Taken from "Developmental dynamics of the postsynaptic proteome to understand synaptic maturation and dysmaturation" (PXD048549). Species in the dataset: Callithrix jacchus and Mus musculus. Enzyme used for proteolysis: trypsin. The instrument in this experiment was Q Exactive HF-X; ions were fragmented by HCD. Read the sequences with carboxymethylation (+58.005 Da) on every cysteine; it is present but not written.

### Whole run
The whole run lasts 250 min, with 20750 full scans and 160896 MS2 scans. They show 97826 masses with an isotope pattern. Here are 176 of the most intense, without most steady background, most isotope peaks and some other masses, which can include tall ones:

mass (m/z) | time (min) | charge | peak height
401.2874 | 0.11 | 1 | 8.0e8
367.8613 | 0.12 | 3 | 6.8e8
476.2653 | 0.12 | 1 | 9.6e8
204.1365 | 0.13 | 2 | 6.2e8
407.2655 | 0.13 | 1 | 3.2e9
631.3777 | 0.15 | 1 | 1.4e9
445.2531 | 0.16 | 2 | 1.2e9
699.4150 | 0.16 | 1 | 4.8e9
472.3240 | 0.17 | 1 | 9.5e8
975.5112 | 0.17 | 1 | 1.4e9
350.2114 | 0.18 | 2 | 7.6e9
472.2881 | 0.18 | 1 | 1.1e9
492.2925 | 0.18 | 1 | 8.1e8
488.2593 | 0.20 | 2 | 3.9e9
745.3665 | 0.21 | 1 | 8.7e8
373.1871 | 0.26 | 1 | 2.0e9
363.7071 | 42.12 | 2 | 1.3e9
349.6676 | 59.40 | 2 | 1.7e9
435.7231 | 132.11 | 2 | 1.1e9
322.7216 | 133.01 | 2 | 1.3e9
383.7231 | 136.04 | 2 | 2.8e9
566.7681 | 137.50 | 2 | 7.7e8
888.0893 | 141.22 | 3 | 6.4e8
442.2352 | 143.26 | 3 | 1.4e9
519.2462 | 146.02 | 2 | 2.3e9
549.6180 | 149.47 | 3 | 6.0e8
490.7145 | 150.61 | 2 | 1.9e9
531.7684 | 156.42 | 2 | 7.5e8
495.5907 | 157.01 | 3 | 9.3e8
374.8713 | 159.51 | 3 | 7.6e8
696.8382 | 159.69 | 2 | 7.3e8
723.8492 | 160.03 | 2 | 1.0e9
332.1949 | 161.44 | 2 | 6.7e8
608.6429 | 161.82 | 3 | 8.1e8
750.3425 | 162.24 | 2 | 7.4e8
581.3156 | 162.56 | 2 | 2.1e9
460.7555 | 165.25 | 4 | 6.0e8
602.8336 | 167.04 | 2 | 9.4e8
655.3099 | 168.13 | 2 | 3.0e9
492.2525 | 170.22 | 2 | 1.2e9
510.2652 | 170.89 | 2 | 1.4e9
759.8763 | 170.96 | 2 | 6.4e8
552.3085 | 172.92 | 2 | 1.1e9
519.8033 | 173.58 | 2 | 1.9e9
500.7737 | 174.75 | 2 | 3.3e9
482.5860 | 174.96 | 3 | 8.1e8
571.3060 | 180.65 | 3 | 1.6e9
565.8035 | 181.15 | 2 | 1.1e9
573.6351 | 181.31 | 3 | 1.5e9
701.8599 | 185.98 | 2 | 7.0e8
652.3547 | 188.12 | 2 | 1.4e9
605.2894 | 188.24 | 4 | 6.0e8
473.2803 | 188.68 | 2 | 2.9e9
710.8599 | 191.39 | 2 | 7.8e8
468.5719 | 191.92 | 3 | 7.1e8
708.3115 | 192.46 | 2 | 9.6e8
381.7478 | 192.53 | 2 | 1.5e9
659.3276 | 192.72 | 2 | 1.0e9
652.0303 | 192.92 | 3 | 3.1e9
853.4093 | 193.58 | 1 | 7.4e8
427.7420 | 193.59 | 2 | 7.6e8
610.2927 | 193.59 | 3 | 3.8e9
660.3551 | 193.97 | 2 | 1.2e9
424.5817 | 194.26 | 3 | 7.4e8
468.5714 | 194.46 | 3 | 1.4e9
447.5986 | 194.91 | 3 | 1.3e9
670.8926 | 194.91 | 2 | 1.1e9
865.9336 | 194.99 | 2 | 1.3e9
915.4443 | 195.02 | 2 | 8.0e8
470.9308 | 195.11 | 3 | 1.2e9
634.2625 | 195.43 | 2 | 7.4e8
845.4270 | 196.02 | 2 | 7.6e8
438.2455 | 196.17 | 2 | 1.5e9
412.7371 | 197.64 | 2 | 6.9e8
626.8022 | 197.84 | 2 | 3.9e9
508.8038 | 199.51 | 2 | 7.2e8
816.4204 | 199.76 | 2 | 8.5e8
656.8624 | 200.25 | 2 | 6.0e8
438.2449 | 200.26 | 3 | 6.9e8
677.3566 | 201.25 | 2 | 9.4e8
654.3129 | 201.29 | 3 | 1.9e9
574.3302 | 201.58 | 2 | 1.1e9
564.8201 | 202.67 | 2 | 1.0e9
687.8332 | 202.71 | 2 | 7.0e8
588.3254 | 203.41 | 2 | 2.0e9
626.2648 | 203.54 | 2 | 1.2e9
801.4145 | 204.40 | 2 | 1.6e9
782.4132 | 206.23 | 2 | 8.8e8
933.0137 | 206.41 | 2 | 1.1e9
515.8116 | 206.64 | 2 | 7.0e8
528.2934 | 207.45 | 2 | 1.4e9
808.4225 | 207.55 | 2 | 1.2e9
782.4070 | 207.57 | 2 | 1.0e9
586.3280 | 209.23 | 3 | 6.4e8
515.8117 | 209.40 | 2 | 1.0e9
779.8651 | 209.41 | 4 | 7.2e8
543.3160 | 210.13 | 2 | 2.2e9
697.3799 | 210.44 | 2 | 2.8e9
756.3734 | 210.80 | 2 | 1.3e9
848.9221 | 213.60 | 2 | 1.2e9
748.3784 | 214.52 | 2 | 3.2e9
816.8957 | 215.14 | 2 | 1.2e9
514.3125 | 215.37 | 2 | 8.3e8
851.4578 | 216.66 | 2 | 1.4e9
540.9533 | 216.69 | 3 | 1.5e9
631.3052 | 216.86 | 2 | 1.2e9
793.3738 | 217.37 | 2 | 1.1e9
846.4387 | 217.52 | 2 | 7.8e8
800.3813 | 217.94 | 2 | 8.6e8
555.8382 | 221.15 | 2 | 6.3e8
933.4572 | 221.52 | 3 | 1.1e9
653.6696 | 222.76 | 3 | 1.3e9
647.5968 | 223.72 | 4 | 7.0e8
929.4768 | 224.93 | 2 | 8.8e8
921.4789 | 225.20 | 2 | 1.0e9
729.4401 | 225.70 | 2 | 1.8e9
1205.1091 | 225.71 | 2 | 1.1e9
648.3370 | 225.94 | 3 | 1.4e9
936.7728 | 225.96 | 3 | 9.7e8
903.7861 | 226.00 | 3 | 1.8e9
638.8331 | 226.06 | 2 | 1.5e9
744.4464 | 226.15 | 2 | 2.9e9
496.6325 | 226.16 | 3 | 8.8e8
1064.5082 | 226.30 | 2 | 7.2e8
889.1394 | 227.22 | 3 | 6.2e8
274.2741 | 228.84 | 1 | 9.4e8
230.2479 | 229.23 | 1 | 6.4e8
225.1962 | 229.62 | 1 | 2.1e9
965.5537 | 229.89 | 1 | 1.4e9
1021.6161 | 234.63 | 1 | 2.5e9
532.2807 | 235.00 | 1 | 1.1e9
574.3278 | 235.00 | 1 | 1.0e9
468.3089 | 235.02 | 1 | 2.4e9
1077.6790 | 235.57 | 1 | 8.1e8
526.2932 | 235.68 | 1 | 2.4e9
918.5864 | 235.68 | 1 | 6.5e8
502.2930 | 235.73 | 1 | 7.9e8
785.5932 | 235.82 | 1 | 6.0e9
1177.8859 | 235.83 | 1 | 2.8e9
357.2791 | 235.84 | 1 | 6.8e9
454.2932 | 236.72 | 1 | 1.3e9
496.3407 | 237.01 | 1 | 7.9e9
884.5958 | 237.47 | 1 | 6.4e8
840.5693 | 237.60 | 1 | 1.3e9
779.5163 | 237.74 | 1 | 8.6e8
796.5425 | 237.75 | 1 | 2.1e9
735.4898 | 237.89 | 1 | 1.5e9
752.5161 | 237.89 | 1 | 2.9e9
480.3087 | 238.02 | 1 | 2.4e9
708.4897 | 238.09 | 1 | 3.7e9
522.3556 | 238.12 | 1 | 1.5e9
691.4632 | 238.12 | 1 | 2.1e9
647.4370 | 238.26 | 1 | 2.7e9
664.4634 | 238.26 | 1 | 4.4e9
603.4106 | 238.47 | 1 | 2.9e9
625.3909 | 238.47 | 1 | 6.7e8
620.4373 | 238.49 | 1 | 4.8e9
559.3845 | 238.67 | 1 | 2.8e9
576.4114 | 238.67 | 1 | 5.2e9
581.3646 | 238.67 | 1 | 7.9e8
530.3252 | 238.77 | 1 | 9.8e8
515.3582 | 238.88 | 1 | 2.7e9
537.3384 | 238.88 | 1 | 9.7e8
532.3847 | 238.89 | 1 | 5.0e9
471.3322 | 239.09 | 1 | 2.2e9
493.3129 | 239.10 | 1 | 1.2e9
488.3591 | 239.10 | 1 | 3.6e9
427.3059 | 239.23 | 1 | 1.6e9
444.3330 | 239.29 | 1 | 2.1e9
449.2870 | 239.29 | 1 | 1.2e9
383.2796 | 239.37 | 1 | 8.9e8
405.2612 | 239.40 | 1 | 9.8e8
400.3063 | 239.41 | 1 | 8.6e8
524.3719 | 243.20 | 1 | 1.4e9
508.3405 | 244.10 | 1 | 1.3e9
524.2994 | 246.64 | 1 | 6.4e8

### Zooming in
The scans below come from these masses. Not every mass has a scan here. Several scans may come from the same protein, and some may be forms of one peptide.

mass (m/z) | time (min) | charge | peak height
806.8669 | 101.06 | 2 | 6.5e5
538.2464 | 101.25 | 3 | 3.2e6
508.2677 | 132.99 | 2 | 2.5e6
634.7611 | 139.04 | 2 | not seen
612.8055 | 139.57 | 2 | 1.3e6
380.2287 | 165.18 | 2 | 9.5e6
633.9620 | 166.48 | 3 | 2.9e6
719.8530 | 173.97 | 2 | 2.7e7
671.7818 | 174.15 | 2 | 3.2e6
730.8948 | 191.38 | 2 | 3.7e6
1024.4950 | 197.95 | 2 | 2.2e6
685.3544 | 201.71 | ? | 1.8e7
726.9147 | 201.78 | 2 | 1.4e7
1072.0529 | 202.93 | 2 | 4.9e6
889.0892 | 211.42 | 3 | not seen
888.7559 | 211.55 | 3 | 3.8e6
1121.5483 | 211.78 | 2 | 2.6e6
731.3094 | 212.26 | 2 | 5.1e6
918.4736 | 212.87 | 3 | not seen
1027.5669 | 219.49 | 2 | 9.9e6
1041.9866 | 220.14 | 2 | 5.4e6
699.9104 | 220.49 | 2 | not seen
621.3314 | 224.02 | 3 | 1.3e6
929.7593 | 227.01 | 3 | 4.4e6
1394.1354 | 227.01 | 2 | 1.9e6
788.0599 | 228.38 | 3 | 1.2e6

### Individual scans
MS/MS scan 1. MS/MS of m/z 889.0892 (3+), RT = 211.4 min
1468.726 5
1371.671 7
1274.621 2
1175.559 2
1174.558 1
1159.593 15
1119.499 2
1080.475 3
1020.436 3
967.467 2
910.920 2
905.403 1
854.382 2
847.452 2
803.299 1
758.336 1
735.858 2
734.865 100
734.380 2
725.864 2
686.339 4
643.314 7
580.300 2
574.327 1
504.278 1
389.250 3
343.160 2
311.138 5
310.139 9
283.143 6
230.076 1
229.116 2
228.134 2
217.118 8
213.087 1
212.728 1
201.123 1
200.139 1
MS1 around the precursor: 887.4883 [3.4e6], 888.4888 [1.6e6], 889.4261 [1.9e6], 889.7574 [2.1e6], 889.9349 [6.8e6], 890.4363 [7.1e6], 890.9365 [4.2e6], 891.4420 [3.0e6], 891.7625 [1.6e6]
Ranked matches: {"AVGSSMAQLLTCAAQGN[+0.9840]EHYTGVAAR": "weak", "AVGSSMAQLLTCAAQGNEHYTGVAAR isolated at M+1": "very weak"}
Assigned peaks for the leading candidate:
643.31,y12-H2O++
854.38,y16++
1175.56,y11+
910.92,y17++
228.13,b3+
967.47,y18++
574.33,y6+
200.14,a3+

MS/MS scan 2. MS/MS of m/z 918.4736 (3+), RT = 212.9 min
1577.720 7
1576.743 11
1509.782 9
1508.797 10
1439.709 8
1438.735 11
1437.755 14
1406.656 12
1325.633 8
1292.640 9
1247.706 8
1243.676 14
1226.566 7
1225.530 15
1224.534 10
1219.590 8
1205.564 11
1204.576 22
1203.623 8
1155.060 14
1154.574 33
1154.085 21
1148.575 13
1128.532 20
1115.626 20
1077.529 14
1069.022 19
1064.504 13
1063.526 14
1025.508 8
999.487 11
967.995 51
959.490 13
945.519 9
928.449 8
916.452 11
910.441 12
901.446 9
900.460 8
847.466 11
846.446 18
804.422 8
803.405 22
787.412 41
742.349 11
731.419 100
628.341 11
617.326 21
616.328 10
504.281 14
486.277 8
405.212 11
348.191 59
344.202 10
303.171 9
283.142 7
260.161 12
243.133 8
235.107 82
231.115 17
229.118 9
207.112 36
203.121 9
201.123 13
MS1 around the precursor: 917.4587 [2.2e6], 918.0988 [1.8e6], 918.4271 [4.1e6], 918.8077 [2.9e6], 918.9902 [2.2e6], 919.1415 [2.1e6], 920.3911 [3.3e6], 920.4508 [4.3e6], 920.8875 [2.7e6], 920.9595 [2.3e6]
Ranked matches: {"AYLVGISDPNSQAGHQGLVDPIQFAR": "very strong"}
Assigned peaks:
731.42,y6+
235.11,b2+
348.19,b3+
968.00,y18++
207.11,a2+
1154.09,y22++
1115.63,y10+
1069.02,y20++
846.45,y7+
504.28,b5+
1243.68,y11+
1437.76,y13+
959.49,y18-NH3++
201.12,IS internal
1508.80,y14+
945.52,y8+
1025.51,y19++

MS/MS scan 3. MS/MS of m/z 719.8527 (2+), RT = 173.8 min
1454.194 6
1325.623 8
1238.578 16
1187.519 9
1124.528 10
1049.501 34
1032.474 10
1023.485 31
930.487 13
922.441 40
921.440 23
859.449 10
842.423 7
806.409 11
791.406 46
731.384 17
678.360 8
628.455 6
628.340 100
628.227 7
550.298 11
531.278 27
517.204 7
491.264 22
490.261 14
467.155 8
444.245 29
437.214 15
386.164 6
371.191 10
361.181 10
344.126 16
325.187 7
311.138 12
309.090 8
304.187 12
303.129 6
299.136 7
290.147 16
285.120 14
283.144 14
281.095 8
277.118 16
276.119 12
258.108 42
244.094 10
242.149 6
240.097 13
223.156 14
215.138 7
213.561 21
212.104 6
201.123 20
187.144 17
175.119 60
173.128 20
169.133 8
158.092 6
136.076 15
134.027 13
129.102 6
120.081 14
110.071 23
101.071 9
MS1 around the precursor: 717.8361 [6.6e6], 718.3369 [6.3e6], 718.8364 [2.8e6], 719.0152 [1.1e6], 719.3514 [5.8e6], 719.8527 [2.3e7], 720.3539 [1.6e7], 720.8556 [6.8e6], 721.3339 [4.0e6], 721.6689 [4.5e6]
Ranked matches: {"LSCFAQTVSPAEK": "strong"}
Assigned peaks:
444.25,y4+
531.28,y5+
173.13,a2+
201.12,b2+
731.38,y7+
344.13,b3-H2O+
1238.58,y11+
120.08,imm(F)
930.49,y9+
859.45,y8+
101.07,imm(Q)
1325.62,y12+
842.42,y8-NH3+
129.10,y1-H2O+
Further peaks fit a co-eluting peptide: SSTIQDQQLFDR, 2+, precursor 719.35. Ions: y1+ 175.12, b3+ 276.12, y2+ 290.15, y3+ 437.21, y4+ 550.30, y5+ 678.36, y7+ 921.44, y8+ 1049.50

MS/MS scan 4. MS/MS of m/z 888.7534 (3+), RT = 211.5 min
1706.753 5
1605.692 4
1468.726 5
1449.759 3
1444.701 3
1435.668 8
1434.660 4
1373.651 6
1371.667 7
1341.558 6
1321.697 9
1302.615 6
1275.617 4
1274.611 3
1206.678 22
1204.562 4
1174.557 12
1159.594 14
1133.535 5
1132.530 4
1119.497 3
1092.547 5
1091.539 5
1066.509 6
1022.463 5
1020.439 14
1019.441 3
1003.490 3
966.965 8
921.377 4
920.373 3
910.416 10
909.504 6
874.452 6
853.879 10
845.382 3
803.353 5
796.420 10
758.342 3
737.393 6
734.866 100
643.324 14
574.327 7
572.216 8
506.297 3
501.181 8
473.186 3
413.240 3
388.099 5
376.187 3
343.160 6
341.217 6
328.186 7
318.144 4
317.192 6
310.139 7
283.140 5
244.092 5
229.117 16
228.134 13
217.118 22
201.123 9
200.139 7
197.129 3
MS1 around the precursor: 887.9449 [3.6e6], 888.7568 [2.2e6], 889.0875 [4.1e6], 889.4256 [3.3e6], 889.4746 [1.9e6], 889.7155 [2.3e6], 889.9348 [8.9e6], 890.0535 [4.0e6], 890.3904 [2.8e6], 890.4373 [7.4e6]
Ranked matches: {"AVGSSMAQLLTCAAQGNEHYTGVAAR": "very strong"}
Assigned peaks:
228.13,b3+
1174.56,y11+
910.42,y17++
853.88,y16++
966.97,y18++
200.14,a3+
574.33,y6+
737.39,y7+
1302.62,y12+
317.19,y3+
1373.65,y13+
874.45,y8+
1066.51,y20++
1706.75,y16+
803.35,y15++
1605.69,y15+
1444.70,y14+
1003.49,y9+
Further peaks fit a co-eluting peptide: DLVQDPSLLGGTISAYK, 2+, precursor 888.98. Ions: b2+ 229.12, b3+ 328.19, y8+ 796.42, y9+ 909.50, y13+ 1321.70, y14+ 1449.76

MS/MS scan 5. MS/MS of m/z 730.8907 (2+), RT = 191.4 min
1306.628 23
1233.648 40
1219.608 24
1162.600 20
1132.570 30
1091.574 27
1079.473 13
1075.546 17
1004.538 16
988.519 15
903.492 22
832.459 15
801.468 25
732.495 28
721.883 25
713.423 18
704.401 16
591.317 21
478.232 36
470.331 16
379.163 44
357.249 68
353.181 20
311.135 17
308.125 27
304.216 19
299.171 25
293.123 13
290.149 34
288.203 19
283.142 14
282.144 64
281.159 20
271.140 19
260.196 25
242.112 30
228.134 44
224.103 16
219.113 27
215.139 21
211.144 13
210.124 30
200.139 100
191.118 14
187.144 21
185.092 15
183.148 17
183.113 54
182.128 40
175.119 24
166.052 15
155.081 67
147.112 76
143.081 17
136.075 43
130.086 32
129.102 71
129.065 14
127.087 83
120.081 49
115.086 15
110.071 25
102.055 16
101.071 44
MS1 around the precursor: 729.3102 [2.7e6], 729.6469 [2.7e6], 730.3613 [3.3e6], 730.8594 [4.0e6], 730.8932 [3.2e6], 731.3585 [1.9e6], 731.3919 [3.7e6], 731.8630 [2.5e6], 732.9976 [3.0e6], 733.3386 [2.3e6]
Ranked matches: {"QVAASTAQLLVACK": "very strong"}
Assigned peaks:
200.14,a2+
147.11,y1+
129.10,y1-H2O+
282.14,b3-NH3+
379.16,y3+
101.07,a1+
228.13,b2+
1233.65,y12+
478.23,y4+
130.09,y1-NH3+
210.12,b2-H2O+
308.13,y2+
1091.57,y10+
299.17,b3+
721.88,precursor-H2O++
903.49,y8+
591.32,y5+
353.18,b4-NH3+
281.16,b3-H2O+
1162.60,y11+
1004.54,y9+
704.40,y6+
832.46,y7+

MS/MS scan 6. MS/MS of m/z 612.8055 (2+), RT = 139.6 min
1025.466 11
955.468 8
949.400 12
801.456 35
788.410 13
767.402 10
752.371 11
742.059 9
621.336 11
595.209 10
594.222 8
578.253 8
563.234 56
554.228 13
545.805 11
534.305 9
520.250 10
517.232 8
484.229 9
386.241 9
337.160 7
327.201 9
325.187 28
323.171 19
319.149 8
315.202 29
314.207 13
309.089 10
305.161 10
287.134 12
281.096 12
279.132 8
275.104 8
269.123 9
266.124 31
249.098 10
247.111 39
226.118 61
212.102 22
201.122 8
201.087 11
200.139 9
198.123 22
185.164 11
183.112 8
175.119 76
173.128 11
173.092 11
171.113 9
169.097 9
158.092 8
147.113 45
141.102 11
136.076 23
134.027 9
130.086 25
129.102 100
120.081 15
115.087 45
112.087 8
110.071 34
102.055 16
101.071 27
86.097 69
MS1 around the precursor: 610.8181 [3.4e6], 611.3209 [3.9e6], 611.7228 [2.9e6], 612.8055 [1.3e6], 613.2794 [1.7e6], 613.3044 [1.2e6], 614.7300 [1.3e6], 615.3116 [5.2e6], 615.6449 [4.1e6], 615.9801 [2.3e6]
Ranked matches: {"KAVSDMLTACK": "strong"}
Assigned peaks:
129.10,y1-H2O+
86.10,imm(L/I)
147.11,y1+
130.09,y1-NH3+
1025.47,y9+
386.24,b4+
200.14,b2+
183.11,b2-NH3+

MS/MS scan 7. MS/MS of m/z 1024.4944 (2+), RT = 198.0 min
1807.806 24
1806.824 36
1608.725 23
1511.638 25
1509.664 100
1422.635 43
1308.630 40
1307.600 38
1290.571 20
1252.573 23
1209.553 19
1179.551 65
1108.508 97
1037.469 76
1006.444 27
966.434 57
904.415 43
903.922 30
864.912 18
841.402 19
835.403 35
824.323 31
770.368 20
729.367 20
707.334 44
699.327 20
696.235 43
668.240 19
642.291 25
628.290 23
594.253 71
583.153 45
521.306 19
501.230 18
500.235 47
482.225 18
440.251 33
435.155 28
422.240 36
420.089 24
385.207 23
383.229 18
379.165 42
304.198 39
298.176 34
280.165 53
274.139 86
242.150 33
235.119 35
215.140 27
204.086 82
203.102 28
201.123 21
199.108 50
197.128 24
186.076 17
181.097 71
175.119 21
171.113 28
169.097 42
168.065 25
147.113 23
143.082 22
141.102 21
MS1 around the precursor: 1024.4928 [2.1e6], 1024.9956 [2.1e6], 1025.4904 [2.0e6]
Ranked matches: {"AAVPTVSDQAAAMQLSQCAK": "very strong"}
Assigned peaks:
1509.66,y14+
1108.51,y10+
1037.47,y9+
181.10,PT-H2O internal
594.25,y5+
1179.55,y11+
966.43,y8+
280.17,VPT-H2O internal
199.11,PT internal
500.24,PTVSD internal
707.33,y6+
1422.64,y13+
379.17,y3+
1307.60,y12+
1806.82,y17+
422.24,b5-H2O+
835.40,y7+
298.18,VPT internal
440.25,b5+
242.15,b3+
903.92,y17++
171.11,AV internal
197.13,VP internal
385.21,PTVS internal
147.11,y1+
1608.73,y15+
628.29,PTVSDQ internal
143.08,b2+
201.12,y2-NH3+
1290.57,y12-NH3+
521.31,b6-H2O+

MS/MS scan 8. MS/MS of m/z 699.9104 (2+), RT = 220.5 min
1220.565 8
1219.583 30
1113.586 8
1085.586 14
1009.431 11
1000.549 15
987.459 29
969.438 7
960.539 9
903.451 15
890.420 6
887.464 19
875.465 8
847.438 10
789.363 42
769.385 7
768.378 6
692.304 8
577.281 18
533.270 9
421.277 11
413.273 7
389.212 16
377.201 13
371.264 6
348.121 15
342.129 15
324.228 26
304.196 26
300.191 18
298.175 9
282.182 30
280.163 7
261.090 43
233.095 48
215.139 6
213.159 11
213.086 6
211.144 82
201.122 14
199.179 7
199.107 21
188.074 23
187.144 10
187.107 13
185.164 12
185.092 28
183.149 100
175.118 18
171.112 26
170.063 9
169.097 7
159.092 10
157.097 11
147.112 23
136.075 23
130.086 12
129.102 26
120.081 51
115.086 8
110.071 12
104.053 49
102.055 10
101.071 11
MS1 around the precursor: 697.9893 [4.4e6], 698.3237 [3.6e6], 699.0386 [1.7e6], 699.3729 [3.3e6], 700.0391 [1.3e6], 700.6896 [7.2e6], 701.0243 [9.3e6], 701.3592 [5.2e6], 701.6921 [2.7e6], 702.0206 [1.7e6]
Ranked matches: {"VSLVLWALQAGNK": "strong"}
Assigned peaks:
282.18,b3-H2O+
129.10,y1-H2O+
147.11,y1+
887.46,y8+
300.19,b3+
389.21,y4+
1000.55,y9+
187.11,b2+
130.09,y1-NH3+
101.07,imm(Q)
159.09,imm(W)
169.10,b2-H2O+

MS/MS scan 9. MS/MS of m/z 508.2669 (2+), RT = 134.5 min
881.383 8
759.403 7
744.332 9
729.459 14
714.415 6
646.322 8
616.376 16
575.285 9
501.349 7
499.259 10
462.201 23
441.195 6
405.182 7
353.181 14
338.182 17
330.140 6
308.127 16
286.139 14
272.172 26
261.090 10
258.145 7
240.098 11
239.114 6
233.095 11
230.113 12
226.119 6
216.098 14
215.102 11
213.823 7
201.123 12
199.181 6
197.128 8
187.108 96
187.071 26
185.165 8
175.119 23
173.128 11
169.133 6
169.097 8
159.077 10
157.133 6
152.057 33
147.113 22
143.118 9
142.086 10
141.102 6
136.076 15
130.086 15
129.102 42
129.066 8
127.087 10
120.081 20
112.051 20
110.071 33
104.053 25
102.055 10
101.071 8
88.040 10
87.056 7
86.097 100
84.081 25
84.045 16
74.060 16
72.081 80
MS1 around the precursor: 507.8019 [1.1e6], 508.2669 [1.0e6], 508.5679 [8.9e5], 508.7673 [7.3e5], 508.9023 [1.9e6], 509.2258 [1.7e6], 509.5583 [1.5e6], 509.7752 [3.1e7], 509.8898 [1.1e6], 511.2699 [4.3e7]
Ranked matches: {"QQLAIGPCK": "very strong"}
Assigned peaks:
86.10,imm(L/I)
129.10,y1-H2O+
84.08,imm(K-NH3)
462.20,y4+
147.11,y1+
308.13,y2+
84.05,imm(Q-NH3)
130.09,y1-NH3+
353.18,b3-NH3+
240.10,b2-NH3+
499.26,precursor-H2O++
575.29,y5+
646.32,y6+
101.07,a1+
405.18,y3+
759.40,y7+
239.11,b2-H2O+

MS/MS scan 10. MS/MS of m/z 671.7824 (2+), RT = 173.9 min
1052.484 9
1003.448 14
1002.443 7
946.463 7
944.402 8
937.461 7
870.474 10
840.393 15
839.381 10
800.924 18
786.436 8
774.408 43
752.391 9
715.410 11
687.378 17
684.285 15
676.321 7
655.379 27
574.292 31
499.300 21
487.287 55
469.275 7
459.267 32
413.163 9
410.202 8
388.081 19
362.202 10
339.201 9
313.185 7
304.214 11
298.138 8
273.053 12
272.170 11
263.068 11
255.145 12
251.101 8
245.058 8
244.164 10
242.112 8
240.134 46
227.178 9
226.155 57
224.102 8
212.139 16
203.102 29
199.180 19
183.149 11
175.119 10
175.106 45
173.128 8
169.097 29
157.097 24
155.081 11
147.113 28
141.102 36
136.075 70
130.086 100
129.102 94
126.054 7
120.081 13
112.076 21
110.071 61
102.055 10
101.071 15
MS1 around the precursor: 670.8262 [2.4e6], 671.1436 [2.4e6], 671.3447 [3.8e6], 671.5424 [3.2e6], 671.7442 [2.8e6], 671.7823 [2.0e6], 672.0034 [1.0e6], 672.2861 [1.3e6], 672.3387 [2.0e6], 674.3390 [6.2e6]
Ranked matches: {"ECDYSIDGINR": "very strong"}
Assigned peaks:
136.08,imm(Y)
774.41,y7+
459.27,y4+
574.29,y5+
388.08,b3-H2O+
687.38,y6+
273.05,b2-H2O+
263.07,a2+
102.06,a1+
175.12,y1+
1052.48,y9+
937.46,y8+

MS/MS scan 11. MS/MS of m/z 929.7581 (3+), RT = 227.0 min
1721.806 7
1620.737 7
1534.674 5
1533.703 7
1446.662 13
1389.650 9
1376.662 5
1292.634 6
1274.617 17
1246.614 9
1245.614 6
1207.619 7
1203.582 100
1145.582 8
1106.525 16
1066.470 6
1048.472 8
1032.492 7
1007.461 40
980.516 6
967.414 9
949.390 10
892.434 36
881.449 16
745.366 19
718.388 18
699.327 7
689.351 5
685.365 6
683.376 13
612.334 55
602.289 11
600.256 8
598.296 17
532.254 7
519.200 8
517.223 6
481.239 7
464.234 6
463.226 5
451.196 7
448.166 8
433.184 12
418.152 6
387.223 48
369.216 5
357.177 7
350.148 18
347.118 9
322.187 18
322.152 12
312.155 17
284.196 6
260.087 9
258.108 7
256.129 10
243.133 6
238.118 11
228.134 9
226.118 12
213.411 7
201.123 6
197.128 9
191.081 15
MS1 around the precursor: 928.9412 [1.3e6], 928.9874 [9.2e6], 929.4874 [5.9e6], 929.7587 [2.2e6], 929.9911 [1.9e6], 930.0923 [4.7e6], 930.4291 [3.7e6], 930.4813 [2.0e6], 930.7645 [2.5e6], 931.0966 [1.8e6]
Ranked matches: {"YWTVGSDSAVTSSGDAPVDFFFEFR": "very strong"}
Assigned peaks:
1203.58,y9+
1007.46,y7+
892.43,y6+
745.37,y5+
350.15,b2+
322.19,y2+
1274.62,y10+
598.30,y4+
312.16,PVD internal
1106.53,y8+
1446.66,y12+
322.15,a2+
433.18,b3-H2O+
226.12,y3++
602.29,y9++
949.39,b9-H2O+
197.13,PV internal
967.41,b9+
347.12,GSDS internal
1389.65,y11+
260.09,GSD internal
1048.47,b10-H2O+
1533.70,y13+
532.25,b4-H2O+
1620.74,y14+
451.20,b3+
201.12,TV internal
1066.47,b10+

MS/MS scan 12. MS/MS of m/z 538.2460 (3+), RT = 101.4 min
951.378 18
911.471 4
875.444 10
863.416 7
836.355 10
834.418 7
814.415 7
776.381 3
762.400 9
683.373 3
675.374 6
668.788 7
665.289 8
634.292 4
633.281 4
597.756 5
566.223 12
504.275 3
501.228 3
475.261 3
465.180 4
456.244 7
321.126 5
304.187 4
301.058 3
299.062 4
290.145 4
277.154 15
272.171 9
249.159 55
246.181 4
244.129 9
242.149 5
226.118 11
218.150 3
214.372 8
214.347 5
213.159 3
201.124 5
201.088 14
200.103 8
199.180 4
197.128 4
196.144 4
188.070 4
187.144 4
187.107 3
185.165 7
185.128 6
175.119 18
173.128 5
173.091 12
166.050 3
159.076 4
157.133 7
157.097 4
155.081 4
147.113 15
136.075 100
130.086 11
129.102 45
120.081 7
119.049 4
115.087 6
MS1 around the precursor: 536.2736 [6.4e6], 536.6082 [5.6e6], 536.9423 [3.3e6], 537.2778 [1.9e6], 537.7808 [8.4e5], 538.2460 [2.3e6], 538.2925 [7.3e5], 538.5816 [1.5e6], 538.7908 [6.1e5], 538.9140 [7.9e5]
Ranked matches: {"YLAADKDGNVTCER": "very strong"}
Assigned peaks:
136.08,imm(Y)
249.16,a2+
175.12,y1+
951.38,y8+
277.15,b2+
566.22,y4+
836.36,y7+
244.13,DK internal
665.29,y5+
668.79,y12++
157.13,LA-CO internal
185.13,LA internal
173.13,VT-CO internal
597.76,y10++
201.12,VT internal
633.28,y11++
465.18,y3+

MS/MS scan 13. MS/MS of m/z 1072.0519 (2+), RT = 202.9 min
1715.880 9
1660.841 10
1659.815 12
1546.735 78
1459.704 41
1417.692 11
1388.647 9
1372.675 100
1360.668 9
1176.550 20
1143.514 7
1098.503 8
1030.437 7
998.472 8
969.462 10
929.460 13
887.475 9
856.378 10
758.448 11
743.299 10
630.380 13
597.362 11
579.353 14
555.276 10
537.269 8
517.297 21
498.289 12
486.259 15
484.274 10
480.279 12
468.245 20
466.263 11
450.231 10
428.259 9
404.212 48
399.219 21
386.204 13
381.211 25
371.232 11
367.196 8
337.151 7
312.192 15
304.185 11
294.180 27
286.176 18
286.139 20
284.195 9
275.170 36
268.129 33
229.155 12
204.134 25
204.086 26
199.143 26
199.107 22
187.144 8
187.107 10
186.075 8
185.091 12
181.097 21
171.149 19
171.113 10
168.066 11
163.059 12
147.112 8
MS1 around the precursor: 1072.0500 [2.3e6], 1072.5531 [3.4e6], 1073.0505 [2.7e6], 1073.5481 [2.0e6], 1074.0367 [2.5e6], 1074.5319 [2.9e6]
Ranked matches: {"VVSPTISSPVCQEQLIEAGK": "very strong"}
Assigned peaks:
1372.68,y12+
1546.74,y14+
404.21,y4+
1459.70,y13+
275.17,y3+
268.13,SPT-H2O internal
294.18,PTI-H2O internal
199.14,b2+
204.13,y2+
199.11,PT internal
517.30,y5+
181.10,PT-H2O internal
399.22,SPTI internal
1176.55,y10+
286.14,SPT internal
171.15,a2+
286.18,b3+
312.19,PTI internal
579.35,b6-H2O+
386.20,y4-H2O+
929.46,y17++
630.38,y6+
185.09,SP internal
1659.82,y15+
466.26,b5-H2O+
597.36,b6+
171.11,PT-CO internal
484.27,b5+
187.11,y2-NH3+
743.30,PVCQEQ internal
887.48,y8+
147.11,y1+

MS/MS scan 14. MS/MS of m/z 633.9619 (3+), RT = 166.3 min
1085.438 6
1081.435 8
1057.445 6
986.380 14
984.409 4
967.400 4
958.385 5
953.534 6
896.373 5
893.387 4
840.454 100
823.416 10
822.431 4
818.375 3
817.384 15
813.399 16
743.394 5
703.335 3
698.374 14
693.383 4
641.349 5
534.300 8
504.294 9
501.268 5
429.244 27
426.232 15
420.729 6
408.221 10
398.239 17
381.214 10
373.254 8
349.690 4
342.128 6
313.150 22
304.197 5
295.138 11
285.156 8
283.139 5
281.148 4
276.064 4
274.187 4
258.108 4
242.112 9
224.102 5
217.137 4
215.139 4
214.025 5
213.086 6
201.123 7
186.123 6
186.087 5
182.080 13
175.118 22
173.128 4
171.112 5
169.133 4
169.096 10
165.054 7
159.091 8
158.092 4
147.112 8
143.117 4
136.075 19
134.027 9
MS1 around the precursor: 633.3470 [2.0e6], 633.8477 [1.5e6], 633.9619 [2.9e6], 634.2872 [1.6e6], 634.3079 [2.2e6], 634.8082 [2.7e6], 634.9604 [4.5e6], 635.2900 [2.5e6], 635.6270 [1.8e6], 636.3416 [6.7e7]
Ranked matches: {"AVSHSLNNCVNCLPGQK": "strong"}
Assigned peaks:
429.24,y4+
817.38,y7+
147.11,y1+
171.11,b2+
984.41,b9+
143.12,a2+
967.40,b9-NH3+

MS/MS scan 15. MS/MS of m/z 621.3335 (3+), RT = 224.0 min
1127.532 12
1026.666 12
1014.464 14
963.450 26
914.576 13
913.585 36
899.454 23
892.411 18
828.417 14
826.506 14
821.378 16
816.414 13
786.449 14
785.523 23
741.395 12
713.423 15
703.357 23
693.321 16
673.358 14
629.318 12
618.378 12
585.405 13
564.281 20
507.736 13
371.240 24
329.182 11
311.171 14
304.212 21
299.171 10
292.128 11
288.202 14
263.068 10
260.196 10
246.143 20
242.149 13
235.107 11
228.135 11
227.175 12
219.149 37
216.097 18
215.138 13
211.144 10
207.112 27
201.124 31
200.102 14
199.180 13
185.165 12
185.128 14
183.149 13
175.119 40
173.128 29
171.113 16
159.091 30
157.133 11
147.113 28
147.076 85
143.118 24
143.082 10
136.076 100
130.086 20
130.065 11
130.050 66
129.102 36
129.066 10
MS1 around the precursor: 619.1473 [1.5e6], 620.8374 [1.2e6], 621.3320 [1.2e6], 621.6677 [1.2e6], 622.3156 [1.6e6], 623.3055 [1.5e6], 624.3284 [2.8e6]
Ranked matches: {"FVGGIAQIIAAQEEM[+15.9949]LR": "very strong"}
Assigned peaks:
175.12,y1+
219.15,a2+
963.45,y8+
371.24,y3-CH4SO+
899.45,y8-CH4SO+
564.28,y4+
892.41,y7+
693.32,y5+
821.38,y6+
673.36,b7+
288.20,y2+
786.45,b8+
828.42,y7-CH4SO+
629.32,y5-CH4SO+

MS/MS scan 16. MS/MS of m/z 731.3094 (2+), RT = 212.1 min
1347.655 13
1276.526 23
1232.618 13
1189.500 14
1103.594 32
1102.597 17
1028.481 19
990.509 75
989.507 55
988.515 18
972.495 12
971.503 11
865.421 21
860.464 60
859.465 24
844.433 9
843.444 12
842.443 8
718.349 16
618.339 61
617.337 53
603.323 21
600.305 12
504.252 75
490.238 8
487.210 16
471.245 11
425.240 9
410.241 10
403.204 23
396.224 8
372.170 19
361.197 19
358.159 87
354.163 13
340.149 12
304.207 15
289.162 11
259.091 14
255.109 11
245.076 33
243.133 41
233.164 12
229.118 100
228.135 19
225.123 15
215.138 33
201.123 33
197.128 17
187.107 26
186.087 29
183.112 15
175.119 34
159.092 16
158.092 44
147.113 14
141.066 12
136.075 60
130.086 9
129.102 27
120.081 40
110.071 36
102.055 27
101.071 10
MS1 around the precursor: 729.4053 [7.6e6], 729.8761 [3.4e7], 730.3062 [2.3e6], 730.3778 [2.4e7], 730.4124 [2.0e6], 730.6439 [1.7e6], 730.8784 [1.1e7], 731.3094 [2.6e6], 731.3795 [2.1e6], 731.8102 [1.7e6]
Ranked matches: {"NASCYFDIEWR": "very strong"}
Assigned peaks:
136.08,imm(Y)
158.09,a2+
120.08,imm(F)
175.12,y1+
186.09,b2+
102.06,imm(E)
1276.53,y9+
865.42,y6+
603.32,y4+
1028.48,y7+
361.20,y2+
718.35,y5+
159.09,imm(W)
1189.50,y8+
255.11,b3-H2O+
490.24,y3+
Further peaks fit a co-eluting peptide: LDELEELLTNNR, 2+, precursor 729.88. Ions: b2+ 229.12, y2+ 289.16, b3+ 358.16, y3+ 403.20, b4+ 471.25, y4+ 504.25, y5+ 617.34, y7+ 859.47

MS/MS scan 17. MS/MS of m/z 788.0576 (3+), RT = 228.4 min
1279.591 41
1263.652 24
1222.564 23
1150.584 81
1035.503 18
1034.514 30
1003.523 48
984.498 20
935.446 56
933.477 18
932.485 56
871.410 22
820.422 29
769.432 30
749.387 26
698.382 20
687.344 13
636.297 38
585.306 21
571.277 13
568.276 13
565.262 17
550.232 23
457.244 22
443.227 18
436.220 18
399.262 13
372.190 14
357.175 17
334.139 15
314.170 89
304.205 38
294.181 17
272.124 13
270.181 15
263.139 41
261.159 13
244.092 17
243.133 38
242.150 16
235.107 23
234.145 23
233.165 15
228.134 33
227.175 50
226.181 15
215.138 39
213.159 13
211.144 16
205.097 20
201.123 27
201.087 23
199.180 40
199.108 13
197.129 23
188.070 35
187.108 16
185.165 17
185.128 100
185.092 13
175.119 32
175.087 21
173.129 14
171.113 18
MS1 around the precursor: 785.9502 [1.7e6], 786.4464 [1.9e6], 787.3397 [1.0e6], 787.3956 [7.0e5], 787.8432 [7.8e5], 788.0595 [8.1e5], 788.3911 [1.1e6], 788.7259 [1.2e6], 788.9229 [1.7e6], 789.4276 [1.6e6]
Ranked matches: {"LNEAASEVGLVGGMVDAIAEAMSK": "very strong"}
Assigned peaks:
314.17,IAE internal
935.45,y9+
1279.59,y13+
636.30,y6+
228.13,b2+
1034.51,y10+
820.42,y8+
749.39,y7+
234.15,y2+
1222.56,y12+
871.41,b9+
984.50,b10+
436.22,y4+
565.26,y5+
357.18,b3+
270.18,VGL internal
272.12,EAA internal
568.28,b6-H2O+

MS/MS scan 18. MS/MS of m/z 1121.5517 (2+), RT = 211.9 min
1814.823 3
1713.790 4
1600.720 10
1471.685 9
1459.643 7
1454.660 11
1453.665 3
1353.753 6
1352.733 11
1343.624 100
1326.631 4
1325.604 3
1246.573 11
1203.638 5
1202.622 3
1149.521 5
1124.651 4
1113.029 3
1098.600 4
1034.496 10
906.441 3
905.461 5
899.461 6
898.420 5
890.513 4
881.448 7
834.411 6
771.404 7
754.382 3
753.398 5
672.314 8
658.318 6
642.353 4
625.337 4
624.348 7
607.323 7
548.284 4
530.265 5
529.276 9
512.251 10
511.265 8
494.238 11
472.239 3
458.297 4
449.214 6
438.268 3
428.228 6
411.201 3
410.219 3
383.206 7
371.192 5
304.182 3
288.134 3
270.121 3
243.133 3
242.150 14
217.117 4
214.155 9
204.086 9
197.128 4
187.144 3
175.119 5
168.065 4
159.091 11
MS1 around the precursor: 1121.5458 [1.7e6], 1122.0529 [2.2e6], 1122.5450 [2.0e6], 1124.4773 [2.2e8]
Ranked matches: {"QIWTLEQPPDEAGSAAVCLR": "strong"}
Assigned peaks:
1343.62,y13+
242.15,b2+
159.09,imm(W)
1454.66,y14-NH3+
1246.57,y12+
1034.50,y10+
1600.72,y15+
512.25,b4-NH3+
529.28,b4+
214.16,a2+
1471.69,y14+
511.27,b4-H2O+
672.31,y13++
771.40,b6+
881.45,b7-H2O+
624.35,b5-H2O+
428.23,b3+
899.46,b7+
449.21,y3+
834.41,y8+
753.40,b6-H2O+
905.46,y9+
371.19,LEQ internal
1149.52,y11+
175.12,y1+
625.34,b5-NH3+
642.35,b5+
1713.79,y16+
548.28,y4+
411.20,b3-NH3+
1325.60,y13-H2O+
754.38,b6-NH3+
1113.03,precursor-NH3++
1453.67,y14-H2O+
410.22,b3-H2O+
243.13,LE internal
270.12,WT-H2O internal
472.24,TLEQ internal
288.13,WT internal

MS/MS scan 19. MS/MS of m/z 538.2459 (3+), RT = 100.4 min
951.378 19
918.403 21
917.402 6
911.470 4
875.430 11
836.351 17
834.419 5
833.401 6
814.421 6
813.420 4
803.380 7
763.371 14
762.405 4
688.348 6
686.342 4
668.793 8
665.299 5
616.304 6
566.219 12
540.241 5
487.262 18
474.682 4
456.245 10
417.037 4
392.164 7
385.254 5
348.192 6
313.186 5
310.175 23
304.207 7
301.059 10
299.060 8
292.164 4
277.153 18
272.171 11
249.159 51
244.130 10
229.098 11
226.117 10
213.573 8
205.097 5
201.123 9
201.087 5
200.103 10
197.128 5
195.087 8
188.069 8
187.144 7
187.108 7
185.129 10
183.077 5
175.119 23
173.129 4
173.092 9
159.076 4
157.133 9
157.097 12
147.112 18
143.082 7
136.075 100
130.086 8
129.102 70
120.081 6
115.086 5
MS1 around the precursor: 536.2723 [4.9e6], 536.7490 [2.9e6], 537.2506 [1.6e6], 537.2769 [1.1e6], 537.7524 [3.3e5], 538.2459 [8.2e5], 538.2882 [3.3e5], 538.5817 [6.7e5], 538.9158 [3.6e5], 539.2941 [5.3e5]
Same precursor as scan 12. Recurring here: scan 12's b2+, y1+, y4+, y5+, y7+, y8+ and y12++.
Ranked matches: {"YLAADKDGNVTCER": "very strong"}
Assigned peaks:
136.08,imm(Y)
249.16,a2+
175.12,y1+
951.38,y8+
277.15,b2+
836.35,y7+
566.22,y4+
668.79,y12++
348.19,b3+
665.30,y5+
540.24,y9++

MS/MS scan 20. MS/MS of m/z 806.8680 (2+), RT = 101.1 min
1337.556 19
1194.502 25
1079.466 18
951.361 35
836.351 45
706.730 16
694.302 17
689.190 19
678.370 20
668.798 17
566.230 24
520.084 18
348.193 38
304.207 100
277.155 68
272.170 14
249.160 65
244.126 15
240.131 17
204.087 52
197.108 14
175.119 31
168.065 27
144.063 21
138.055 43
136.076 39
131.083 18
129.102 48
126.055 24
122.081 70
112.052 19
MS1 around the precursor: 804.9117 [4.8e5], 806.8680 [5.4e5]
The same neutral mass as scan 12, in a different charge state and at about the same time. The peaks in common include scan 12's b2+, y1+, y4+, y7+ and y12++.
Ranked matches: {"YLAADKDGNVTCER": "very strong"}
Assigned peaks:
277.16,b2+
249.16,a2+
836.35,y7+
136.08,imm(Y)
348.19,b3+
175.12,y1+
1194.50,y10+
566.23,y4+
1079.47,y9+
668.80,y12++

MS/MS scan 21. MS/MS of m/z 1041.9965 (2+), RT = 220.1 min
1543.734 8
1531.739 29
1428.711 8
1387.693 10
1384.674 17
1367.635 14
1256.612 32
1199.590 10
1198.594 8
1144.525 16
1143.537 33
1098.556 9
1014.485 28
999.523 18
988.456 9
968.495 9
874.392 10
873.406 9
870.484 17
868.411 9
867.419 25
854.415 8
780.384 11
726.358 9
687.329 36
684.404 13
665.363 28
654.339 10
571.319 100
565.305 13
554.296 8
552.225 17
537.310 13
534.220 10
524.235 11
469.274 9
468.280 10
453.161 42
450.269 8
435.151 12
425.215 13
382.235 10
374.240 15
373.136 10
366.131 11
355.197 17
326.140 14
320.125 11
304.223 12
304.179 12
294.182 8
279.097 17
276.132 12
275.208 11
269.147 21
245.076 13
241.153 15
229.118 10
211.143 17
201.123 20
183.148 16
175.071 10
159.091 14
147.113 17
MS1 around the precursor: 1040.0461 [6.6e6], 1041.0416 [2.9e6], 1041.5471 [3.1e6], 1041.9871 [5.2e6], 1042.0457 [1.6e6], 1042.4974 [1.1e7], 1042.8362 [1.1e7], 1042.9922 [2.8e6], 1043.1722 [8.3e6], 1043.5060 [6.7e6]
Ranked matches: {"SSYDVFQLEFSDGAYNIK": "strong"}
Assigned peaks:
453.16,b4+
1143.54,y10+
1256.61,y11+
1531.74,y13+
665.36,y6+
1014.49,y9+
867.42,y8+
147.11,y1+
1384.67,y12+
552.23,b5+
374.24,y3+
1367.64,y12-NH3+
435.15,b4-H2O+
524.24,a5+
780.38,y7+
320.13,b3-H2O+
366.13,SYD internal
175.07,b2+
534.22,b5-H2O+

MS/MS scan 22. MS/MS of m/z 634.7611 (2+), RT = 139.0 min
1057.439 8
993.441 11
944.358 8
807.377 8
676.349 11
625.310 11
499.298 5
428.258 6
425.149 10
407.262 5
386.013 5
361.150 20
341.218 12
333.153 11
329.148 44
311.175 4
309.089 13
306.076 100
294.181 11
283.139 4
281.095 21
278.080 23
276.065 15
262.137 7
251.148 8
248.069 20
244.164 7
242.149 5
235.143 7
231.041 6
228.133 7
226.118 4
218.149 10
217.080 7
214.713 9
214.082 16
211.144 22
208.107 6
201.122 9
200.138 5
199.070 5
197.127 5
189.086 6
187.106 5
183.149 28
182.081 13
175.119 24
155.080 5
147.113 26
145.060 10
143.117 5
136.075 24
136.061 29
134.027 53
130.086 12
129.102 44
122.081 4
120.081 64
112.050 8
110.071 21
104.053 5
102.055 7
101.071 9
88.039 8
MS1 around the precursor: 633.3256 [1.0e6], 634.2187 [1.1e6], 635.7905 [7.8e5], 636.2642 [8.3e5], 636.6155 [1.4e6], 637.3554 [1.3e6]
Ranked matches: {"NCGEMSEIEAK": "strong"}
Assigned peaks:
129.10,y1-H2O+
147.11,y1+
248.07,a2+
276.07,b2+
130.09,y1-NH3+
993.44,y9+
676.35,y6+
218.15,y2+
201.12,y2-NH3+
807.38,y7+
102.06,imm(E)
104.05,imm(M)
200.14,y2-H2O+

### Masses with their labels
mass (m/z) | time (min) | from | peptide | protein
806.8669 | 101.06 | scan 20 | YLAADKDGNVTCER | FSCN1
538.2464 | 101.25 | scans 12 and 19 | YLAADKDGNVTCER | FSCN1
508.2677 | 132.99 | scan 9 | QQLAIGPCK | Agap3
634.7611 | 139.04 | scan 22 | NCGEMSEIEAK | TLN2
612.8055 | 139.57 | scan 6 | KAVSDMLTACK | TLN2
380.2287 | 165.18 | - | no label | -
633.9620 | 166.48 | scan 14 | AVSHSLNNCVNCLPGQK | TLN2
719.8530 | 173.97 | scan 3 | LSCFAQTVSPAEK | FSCN1
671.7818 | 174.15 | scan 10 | ECDYSIDGINR | TLN2
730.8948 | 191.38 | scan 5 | QVAASTAQLLVACK | TLN2 (or a close relative)
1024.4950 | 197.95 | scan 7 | AAVPTVSDQAAAMQLSQCAK | TLN2
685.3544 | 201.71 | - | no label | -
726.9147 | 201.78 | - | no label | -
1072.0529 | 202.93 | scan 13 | VVSPTISSPVCQEQLIEAGK | TLN2
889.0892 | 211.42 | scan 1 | AVGSSMAQLLTCAAQGN[+0.9840]EHYTGVAAR (only a guess) | TLN2, if the peptide is right
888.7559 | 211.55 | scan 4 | AVGSSMAQLLTCAAQGNEHYTGVAAR | TLN2
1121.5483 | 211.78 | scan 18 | QIWTLEQPPDEAGSAAVCLR | FSCN1
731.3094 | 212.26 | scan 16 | NASCYFDIEWR | FSCN1
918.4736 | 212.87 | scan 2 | AYLVGISDPNSQAGHQGLVDPIQFAR | TLN2
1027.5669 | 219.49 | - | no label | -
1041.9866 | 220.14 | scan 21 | SSYDVFQLEFSDGAYNIK | FSCN1
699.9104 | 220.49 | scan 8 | VSLVLWALQAGNK | TLN2
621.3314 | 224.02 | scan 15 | FVGGIAQIIAAQEEM[+15.9949]LR | TLN2
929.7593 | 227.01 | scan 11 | YWTVGSDSAVTSSGDAPVDFFFEFR | FSCN1
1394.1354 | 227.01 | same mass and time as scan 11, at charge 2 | YWTVGSDSAVTSSGDAPVDFFFEFR | FSCN1
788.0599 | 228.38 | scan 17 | LNEAASEVGLVGGMVDAIAEAMSK | TLN2

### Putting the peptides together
- Scans 2, 4, 5, 6, 7, 8, 10, 13, 14, 15, 17 and 22: 12 peptides of Talin-2 (TLN2, U3DN09). These scans cover residues 288-298, 725-744, 1008-1027, 1099-1124, 1193-1209, 1446-1471, 1662-1672, 1815-1838, 1962-1974, 2211-2221, 2431-2444 and 2494-2510 of its 2542 residues. 1 of the peptides could also come from a close relative. Scan 1 may belong here too.
- Scans 3, 11, 12, 16, 18, 19, 20 and 21: 6 peptides of Fascin (FSCN1, U3E7B0). These scans cover residues 44-63, 69-82, 119-131, 331-341, 409-426 and 432-456 of its 493 residues.